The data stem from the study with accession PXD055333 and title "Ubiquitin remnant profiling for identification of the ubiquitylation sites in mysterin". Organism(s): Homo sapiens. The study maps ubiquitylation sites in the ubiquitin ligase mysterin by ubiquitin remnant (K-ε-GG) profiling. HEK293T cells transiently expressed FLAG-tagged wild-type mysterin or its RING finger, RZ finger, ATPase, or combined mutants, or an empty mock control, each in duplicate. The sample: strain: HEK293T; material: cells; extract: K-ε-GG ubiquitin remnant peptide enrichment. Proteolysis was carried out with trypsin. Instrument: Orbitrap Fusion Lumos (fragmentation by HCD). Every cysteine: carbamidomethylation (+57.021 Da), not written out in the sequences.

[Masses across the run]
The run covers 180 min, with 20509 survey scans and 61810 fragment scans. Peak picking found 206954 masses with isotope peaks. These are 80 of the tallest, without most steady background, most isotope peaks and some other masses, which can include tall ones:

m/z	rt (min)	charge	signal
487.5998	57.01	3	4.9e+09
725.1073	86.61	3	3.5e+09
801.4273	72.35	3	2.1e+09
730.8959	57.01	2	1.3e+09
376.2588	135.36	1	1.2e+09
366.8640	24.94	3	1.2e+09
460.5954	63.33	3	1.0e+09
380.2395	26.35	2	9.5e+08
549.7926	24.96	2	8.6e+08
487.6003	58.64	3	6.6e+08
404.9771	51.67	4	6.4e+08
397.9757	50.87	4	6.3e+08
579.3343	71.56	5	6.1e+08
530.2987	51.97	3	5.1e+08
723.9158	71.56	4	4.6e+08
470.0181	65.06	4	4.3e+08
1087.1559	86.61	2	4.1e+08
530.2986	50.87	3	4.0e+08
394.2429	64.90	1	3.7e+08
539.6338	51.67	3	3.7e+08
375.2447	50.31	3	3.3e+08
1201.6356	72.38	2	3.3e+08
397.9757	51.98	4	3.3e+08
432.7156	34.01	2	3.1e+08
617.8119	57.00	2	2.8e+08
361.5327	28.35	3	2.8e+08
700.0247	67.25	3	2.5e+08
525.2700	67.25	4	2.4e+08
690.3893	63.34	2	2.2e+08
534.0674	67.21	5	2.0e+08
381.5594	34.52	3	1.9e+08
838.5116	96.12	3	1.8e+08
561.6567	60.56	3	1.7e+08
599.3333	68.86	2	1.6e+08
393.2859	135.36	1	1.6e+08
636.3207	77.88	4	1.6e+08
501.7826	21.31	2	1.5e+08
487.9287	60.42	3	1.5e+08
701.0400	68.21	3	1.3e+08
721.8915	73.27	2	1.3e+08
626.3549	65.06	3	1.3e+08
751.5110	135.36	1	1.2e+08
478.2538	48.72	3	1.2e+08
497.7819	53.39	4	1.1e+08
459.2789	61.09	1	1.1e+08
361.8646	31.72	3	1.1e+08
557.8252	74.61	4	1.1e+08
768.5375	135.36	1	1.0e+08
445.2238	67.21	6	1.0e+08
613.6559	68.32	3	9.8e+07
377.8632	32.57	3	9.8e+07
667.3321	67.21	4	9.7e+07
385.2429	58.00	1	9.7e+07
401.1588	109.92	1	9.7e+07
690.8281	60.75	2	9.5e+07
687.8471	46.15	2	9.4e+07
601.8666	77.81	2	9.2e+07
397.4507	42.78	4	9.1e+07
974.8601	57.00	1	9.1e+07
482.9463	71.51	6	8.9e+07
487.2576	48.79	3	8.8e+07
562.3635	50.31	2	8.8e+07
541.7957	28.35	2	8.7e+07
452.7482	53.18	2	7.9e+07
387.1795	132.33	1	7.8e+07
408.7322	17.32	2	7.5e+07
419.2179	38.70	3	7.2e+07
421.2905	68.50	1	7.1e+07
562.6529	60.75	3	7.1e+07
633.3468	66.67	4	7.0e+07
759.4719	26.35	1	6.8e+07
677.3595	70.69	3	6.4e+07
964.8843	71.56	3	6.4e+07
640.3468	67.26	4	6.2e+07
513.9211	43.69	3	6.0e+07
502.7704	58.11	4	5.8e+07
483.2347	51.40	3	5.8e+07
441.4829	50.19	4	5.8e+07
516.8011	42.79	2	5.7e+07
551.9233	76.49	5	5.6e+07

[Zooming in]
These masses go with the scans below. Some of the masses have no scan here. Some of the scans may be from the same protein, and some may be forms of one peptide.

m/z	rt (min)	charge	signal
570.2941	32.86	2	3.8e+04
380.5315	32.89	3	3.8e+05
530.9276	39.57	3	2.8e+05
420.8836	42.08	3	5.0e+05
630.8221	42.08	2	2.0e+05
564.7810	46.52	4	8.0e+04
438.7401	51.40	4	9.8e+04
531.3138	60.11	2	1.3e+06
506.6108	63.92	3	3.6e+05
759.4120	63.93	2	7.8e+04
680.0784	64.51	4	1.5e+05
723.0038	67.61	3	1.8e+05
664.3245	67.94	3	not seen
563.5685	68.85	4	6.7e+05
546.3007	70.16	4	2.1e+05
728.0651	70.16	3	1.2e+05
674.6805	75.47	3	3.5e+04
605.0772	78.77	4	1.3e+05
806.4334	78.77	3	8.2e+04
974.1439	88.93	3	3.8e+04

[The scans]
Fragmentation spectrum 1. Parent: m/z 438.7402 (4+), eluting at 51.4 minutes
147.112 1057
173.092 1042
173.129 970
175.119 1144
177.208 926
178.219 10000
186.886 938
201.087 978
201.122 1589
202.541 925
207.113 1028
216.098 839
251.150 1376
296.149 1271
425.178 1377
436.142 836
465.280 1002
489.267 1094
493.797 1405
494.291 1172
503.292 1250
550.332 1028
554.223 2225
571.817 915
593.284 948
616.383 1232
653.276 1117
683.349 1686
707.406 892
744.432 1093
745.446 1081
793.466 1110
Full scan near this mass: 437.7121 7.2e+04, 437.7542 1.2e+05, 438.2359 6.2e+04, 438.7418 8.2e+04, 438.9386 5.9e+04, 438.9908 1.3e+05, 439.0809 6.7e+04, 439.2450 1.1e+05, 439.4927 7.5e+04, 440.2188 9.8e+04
Fragment matches: 175.119 = y1; 503.292 = y4; 616.383 = y5; 744.432 = y6; 493.797 = y7++; 550.332 = y8++; 425.178 = b4; 554.223 = b5
Interpretation: SHEAEVLK(+114.04)QLAEKR
Confidence: 99%
Source protein: Stathmin (STMN1, P16949)

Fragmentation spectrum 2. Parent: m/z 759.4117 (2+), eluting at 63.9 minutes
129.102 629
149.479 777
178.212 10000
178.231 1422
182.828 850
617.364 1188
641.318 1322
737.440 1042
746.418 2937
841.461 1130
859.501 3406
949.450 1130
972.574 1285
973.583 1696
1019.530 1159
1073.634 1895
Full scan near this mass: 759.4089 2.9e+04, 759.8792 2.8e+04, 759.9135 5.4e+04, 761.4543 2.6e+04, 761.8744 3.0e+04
Fragment matches: 746.418 = y5; 859.501 = y6; 1073.634 = y8; 641.318 = b6-H2O
Interpretation: LSDETLLEISK(+114.04)R
Confidence: 90%
Source protein: Hexokinase-2 (HK2, P52789)

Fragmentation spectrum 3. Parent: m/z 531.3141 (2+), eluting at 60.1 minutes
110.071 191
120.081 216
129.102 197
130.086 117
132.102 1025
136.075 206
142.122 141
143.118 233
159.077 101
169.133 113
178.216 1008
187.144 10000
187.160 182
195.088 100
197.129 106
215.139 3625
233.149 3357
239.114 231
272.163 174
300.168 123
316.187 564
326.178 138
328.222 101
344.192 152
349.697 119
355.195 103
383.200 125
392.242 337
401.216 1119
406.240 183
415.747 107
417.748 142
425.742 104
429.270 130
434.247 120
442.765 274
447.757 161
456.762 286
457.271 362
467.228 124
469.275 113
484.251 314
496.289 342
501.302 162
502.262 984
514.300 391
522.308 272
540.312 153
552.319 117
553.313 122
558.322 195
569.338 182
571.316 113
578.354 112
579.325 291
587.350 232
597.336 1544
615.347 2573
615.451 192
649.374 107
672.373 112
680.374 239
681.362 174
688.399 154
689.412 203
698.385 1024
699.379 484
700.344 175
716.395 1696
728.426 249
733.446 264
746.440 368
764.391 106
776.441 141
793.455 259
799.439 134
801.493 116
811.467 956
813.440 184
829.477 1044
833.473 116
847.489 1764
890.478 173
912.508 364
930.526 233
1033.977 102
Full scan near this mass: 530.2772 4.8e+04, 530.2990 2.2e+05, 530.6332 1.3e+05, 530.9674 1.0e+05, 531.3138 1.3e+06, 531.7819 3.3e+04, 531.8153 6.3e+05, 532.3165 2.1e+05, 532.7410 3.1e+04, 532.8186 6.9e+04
Fragment matches: nothing assigned
Interpretation: no peptide assigned

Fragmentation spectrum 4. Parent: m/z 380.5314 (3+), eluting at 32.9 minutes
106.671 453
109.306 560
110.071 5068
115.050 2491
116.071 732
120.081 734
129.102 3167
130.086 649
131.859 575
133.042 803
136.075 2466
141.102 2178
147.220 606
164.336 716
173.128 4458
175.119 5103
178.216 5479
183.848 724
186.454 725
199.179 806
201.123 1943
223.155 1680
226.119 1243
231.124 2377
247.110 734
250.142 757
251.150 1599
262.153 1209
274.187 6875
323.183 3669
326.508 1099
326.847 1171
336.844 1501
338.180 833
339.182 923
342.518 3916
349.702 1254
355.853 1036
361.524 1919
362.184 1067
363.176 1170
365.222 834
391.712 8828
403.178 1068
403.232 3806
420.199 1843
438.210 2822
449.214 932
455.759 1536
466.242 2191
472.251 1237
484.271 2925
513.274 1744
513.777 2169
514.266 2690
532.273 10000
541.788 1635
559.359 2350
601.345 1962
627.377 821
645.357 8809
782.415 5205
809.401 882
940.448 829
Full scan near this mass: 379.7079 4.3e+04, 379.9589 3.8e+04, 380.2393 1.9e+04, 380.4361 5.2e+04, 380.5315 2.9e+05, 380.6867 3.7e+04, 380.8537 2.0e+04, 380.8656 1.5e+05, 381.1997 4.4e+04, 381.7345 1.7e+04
Fragment matches: 175.119 = y1; 274.187 = y2; 403.232 = y3; 532.273 = y4; 645.357 = y5; 323.183 = y5++; 782.415 = y6; 391.712 = y6++; 514.266 = y4-H2O; 223.155 = internal HI-CO; 251.150 = internal HI; 110.071 = H immonium
Interpretation: DK(+114.04)HIEEVR
Confidence: 99%
Source protein: Stathmin (STMN1, P16949)

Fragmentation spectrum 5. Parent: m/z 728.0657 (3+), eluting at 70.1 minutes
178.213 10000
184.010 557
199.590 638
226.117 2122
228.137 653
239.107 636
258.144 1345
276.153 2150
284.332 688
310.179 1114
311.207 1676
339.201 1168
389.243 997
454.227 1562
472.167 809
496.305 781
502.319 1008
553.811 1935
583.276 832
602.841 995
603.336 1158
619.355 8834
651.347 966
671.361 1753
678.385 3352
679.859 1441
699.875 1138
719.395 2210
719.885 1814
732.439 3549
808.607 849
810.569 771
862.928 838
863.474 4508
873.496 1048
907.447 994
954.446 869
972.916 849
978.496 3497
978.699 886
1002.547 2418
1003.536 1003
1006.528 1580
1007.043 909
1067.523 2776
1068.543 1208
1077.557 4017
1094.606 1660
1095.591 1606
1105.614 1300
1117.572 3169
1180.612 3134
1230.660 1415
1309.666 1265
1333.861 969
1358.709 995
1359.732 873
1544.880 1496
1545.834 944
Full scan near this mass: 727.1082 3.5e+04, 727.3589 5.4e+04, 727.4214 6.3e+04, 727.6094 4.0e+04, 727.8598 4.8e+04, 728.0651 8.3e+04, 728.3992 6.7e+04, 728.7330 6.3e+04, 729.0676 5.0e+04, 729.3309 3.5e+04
Fragment matches: 619.355 = y5; 310.179 = y5++; 732.439 = y6; 863.474 = y7; 1105.614 = y8; 602.841 = y9++; 1544.880 = y13; 1006.528 = y18++; 671.361 = y18+++; 228.137 = b3; 907.447 = b10; 454.227 = b10++; 978.496 = b11; 1077.557 = b12; 651.347 = b13-H2O++; 1545.834 = b15-H2O
Interpretation: GLGATTHPTAAVK(+114.04)MLPTFVR
Confidence: 90%
Source protein: Hexokinase-2 (HK2, P52789)

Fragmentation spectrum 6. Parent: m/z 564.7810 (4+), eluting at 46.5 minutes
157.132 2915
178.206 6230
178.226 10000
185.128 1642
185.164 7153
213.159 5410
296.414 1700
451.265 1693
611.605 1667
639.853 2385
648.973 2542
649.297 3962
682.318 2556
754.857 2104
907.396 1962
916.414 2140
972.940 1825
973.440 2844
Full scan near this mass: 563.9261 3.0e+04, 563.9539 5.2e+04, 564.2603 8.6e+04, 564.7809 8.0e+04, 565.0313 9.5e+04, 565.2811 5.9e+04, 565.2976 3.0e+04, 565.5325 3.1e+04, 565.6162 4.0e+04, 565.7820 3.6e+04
Fragment matches: 916.414 = y15++; 972.940 = y16++; 648.973 = y16+++; 213.159 = b2; 907.396 = y15-H2O++; 185.164 = a2; 973.440 = y16++ iso1
Interpretation: VLVLEQHTK(+114.04)AGGCCHTFGK
Confidence: 45%
Could also be: VLVLEQHTKAGGCCHTFGK(+114.04) (15%); anything else (40%)
The site of the modification is ambiguous.
Source protein: All-trans-retinol 13,14-reductase (RETSAT, Q6NUM9), if the peptide is right

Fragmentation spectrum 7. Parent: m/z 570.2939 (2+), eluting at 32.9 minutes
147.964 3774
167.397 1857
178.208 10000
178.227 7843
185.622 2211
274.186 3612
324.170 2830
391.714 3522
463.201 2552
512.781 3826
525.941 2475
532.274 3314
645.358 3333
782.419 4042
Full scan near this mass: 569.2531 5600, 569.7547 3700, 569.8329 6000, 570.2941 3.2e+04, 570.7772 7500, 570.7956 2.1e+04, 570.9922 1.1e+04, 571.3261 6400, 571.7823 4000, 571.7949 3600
Same neutral mass as scan 4, at another charge and at about the same time. Shared peaks include scan 4's y2, y4, y5, y6 and y6++.
Fragment matches: 274.186 = y2; 532.274 = y4; 645.358 = y5; 782.419 = y6; 391.714 = y6++; 512.781 = y7++
Interpretation: DK(+114.04)HIEEVR
Confidence: 99%
Source protein: Stathmin (STMN1, P16949)

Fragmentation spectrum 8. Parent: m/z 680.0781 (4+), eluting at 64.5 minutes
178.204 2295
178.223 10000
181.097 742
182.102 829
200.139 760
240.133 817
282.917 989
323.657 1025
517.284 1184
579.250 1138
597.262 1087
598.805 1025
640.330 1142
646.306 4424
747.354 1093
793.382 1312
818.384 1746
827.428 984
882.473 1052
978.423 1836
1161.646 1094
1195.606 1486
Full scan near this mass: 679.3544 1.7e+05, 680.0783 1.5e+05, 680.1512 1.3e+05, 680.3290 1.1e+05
Fragment matches: 646.306 = y6; 323.657 = y6++; 747.354 = y7; 818.384 = y8; 978.423 = y9; 597.262 = b6; 793.382 = b8; 640.330 = b11++; 579.250 = b6-H2O
Interpretation: ETHASAPVK(+114.04)MLPTYVCATPDGTEK
Confidence: 90%
Source protein: Hexokinase-2 (HK2, P52789)

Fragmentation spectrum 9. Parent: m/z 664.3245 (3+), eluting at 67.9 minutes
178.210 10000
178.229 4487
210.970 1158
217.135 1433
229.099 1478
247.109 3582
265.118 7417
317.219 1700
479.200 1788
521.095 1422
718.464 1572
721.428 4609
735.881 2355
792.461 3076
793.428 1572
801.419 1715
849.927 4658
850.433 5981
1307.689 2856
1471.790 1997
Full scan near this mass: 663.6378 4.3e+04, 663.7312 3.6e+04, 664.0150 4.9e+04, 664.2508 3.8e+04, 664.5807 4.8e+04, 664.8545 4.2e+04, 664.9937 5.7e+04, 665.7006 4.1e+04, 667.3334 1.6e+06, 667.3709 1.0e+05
Fragment matches: 317.219 = y3; 721.428 = y6; 792.461 = y7; 1307.689 = y11; 735.881 = y12++; 849.927 = y14++; 265.118 = a2; 229.099 = internal PM; 850.433 = y14++ iso1
Interpretation: EYPMYSGEK(+114.04)AYIQGLK
Confidence: 90%
Source protein: All-trans-retinol 13,14-reductase (RETSAT, Q6NUM9)

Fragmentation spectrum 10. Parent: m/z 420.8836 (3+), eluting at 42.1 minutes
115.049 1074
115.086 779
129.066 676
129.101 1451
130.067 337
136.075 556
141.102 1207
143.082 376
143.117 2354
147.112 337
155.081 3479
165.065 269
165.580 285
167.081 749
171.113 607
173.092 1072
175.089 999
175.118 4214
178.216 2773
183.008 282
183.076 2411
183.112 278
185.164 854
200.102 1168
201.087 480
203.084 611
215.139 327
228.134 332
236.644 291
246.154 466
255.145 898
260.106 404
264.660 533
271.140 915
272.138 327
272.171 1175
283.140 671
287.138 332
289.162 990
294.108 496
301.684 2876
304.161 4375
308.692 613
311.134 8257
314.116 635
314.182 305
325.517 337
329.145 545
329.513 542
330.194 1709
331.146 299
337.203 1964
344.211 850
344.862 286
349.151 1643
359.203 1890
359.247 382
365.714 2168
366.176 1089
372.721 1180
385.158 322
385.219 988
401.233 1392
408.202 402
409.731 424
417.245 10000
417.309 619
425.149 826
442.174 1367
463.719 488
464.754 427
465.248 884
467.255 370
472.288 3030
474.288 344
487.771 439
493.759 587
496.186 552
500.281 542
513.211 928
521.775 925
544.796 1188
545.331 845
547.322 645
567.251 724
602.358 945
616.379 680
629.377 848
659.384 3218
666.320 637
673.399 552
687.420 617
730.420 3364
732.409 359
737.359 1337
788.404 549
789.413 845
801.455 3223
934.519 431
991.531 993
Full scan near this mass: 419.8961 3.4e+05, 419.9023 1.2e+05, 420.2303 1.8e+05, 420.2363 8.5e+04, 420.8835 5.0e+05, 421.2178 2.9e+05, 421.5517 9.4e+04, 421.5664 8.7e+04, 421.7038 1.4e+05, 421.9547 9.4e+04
Fragment matches: 175.118 = y1; 304.161 = y2; 417.245 = y3; 659.384 = y4; 330.194 = y4++; 730.420 = y5; 365.714 = y5++; 801.455 = y6; 401.233 = y6++; 201.087 = b2; 329.145 = b3; 287.138 = y2-NH3; 521.775 = y8-H2O++; 183.076 = b2-H2O; 311.134 = b3-H2O; 442.174 = b4-H2O; 513.211 = b5-H2O; 173.092 = a2; 115.086 = internal AA-CO; 143.082 = internal AA; 175.089 = internal MA-CO; 200.102 = internal AQ; 203.084 = internal MA; 260.106 = internal QM; 314.182 = internal AK(+114.04); 331.146 = internal AQM; 385.219 = internal AAK(+114.04)
Interpretation: EAQMAAK(+114.04)LER
Confidence: 99%
Source protein: Stathmin (STMN1, P16949)

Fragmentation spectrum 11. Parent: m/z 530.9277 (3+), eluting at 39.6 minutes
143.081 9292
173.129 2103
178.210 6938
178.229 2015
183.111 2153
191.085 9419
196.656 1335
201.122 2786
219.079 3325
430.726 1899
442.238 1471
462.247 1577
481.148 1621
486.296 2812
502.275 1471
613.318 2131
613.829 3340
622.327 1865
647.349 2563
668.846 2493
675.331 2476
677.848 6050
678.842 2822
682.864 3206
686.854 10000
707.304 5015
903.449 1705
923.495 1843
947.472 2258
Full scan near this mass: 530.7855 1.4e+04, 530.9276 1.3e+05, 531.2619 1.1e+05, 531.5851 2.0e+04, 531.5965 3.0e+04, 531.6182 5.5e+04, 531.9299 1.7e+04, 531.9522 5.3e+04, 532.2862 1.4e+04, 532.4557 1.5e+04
Fragment matches: 486.296 = y4; 622.327 = y9++; 686.854 = y10++; 219.079 = b2; 613.318 = y9-H2O++; 613.829 = y9-NH3++; 677.848 = y10-H2O++; 191.085 = a2
Interpretation: SMEEEKEK(+114.04)PKLE
Confidence: 50%
Could also be: SMEEEK(+114.04)EKPKLE (30%); anything else (20%)
The site of the modification is ambiguous.
Source protein: Androgen-induced gene 1 protein (AIG1, Q9NVV5)

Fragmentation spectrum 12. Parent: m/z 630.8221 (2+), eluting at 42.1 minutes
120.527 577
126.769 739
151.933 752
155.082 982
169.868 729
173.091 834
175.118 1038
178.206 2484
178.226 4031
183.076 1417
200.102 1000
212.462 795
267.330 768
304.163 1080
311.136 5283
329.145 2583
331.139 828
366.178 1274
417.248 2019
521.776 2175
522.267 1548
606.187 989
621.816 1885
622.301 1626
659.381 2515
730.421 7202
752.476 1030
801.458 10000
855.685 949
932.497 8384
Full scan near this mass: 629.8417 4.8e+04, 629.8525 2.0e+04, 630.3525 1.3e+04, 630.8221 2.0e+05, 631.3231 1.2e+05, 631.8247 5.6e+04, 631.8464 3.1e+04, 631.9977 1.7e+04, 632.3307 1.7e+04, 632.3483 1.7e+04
The same neutral mass as scan 10, at another charge and at about the same time. Shared peaks include that scan's b3, y1, y2, y3, y4, y5 and y6.
Fragment matches: 175.118 = y1; 304.163 = y2; 417.248 = y3; 659.381 = y4; 730.421 = y5; 801.458 = y6; 932.497 = y7; 329.145 = b3; 521.776 = y8-H2O++; 522.267 = y8-NH3++; 183.076 = b2-H2O; 311.136 = b3-H2O; 173.091 = a2; 621.816 = parent-H2O++; 622.301 = parent-NH3++; 200.102 = internal AQ
Interpretation: EAQMAAK(+114.04)LER
Confidence: 99%
Source protein: Stathmin (STMN1, P16949)

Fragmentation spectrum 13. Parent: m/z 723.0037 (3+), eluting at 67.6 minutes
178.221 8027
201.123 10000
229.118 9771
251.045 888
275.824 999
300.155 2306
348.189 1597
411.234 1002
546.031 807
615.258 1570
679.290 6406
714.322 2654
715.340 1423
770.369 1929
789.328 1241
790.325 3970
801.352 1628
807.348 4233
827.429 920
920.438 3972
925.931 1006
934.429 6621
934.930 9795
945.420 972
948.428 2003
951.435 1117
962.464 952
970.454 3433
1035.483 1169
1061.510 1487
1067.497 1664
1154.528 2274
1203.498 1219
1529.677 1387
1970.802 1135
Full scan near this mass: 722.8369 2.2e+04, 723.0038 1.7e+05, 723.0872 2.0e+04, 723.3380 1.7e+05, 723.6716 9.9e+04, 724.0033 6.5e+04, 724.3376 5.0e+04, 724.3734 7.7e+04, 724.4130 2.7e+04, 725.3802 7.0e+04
Fragment matches: 348.189 = y4; 679.290 = y7; 807.348 = y8; 920.438 = y9; 1067.497 = y10; 1154.528 = y11; 934.429 = y16++; 229.118 = b2; 300.155 = b3; 789.328 = y8-H2O; 790.325 = y8-NH3; 201.123 = a2; 411.234 = internal APK(+114.04); 615.258 = internal PK(+114.04)CD; 714.322 = internal PK(+114.04)CDV; 801.352 = internal PK(+114.04)CDVS; 934.930 = y16++ iso1
Interpretation: DLAPK(+114.04)CDVSFLQSEDGSGK
Confidence: 90%
Source protein: Hexokinase-2 (HK2, P52789)

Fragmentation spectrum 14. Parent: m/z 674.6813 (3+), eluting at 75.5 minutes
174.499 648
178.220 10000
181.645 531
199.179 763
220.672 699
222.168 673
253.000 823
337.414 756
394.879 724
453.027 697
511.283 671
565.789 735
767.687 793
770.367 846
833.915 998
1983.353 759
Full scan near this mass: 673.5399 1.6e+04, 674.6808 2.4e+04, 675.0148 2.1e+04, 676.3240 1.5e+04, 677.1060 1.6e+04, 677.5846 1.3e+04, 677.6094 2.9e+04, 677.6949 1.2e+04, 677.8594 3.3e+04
Fragment matches: 770.367 = y6; 833.915 = y14++
Interpretation: K(+114.04)LPLGFTFSFPCHQTK
Confidence: 60%
Could also be: anything else (40%)
Source protein: Hexokinase-2 (HK2, P52789), if the peptide is right

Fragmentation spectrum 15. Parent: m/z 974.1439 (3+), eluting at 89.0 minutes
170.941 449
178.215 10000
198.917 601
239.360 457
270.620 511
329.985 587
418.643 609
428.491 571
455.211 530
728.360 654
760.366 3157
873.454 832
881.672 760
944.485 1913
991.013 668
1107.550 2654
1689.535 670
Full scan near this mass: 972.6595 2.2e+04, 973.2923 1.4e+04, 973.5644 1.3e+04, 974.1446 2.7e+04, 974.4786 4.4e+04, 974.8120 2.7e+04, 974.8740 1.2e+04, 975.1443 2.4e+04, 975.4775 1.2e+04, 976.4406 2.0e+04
Fragment matches: 760.366 = y6; 873.454 = y7; 944.485 = y8; 1107.550 = y9; 728.360 = b7; 455.211 = internal IPED
Interpretation: VTDNGLQK(+114.04)VEMENQIYAIPEDIMR
Confidence: 60%
Could also be: anything else (40%)
Source protein: Hexokinase-2 (HK2, P52789), if the peptide is right

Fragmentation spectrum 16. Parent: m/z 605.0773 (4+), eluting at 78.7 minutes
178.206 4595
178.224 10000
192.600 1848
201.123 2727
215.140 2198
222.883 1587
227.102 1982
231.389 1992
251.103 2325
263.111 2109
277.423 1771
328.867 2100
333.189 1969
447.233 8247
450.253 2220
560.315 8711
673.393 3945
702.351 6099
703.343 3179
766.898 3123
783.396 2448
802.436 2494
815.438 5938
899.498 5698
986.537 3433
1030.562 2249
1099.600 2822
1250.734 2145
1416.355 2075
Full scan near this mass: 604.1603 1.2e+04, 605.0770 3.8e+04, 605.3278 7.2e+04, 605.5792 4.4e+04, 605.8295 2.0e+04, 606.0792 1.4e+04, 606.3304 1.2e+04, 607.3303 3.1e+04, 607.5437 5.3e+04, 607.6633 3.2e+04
Fragment matches: 333.189 = y3; 447.233 = y4; 560.315 = y5; 673.393 = y6; 802.436 = y7; 899.498 = y8; 450.253 = y8++; 986.537 = y9; 1099.600 = y10; 702.351 = b6; 815.438 = b7; 201.123 = internal LS; 227.102 = internal PE
Interpretation: MAKEELLFGGK(+114.04)LSPELLNTGR
Confidence: 99%
Source protein: Hexokinase-2 (HK2, P52789)

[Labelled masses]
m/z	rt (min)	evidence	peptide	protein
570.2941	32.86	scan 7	DK(+114.04)HIEEVR	STMN1
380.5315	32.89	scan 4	DK(+114.04)HIEEVR	STMN1
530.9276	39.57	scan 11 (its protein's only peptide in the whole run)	SMEEEKEK(+114.04)PKLE (site uncertain)	AIG1 (rests on one peptide)
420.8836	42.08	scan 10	EAQMAAK(+114.04)LER	STMN1
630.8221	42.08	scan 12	EAQMAAK(+114.04)LER	STMN1
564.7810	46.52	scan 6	VLVLEQHTK(+114.04)AGGCCHTFGK (only a guess)	RETSAT, if the peptide is right
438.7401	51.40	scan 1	SHEAEVLK(+114.04)QLAEKR	STMN1
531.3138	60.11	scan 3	unassigned	-
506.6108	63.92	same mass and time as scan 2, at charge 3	LSDETLLEISK(+114.04)R	HK2
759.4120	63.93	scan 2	LSDETLLEISK(+114.04)R	HK2
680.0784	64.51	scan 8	ETHASAPVK(+114.04)MLPTYVCATPDGTEK	HK2
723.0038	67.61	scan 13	DLAPK(+114.04)CDVSFLQSEDGSGK	HK2
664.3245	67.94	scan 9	EYPMYSGEK(+114.04)AYIQGLK	RETSAT
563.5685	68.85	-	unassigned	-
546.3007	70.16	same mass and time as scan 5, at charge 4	GLGATTHPTAAVK(+114.04)MLPTFVR	HK2
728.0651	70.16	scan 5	GLGATTHPTAAVK(+114.04)MLPTFVR	HK2
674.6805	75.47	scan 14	K(+114.04)LPLGFTFSFPCHQTK (uncertain)	HK2, if the peptide is right
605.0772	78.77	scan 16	MAKEELLFGGK(+114.04)LSPELLNTGR	HK2
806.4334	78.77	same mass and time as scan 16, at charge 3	MAKEELLFGGK(+114.04)LSPELLNTGR	HK2
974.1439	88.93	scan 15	VTDNGLQK(+114.04)VEMENQIYAIPEDIMR (uncertain)	HK2, if the peptide is right

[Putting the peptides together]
- Scans 1, 4, 7, 10 and 12: 3 peptides of Stathmin (STMN1, P16949). These scans cover residues 63-76, 113-122 and 127-134 of its 149 residues.
- Scans 2, 5, 8, 13 and 16: 5 peptides of Hexokinase-2 (HK2, P52789). These scans cover residues 31-42, 50-69, 313-333, 502-525 and 881-899 of its 917 residues. Scans 14 and 15 may belong here too.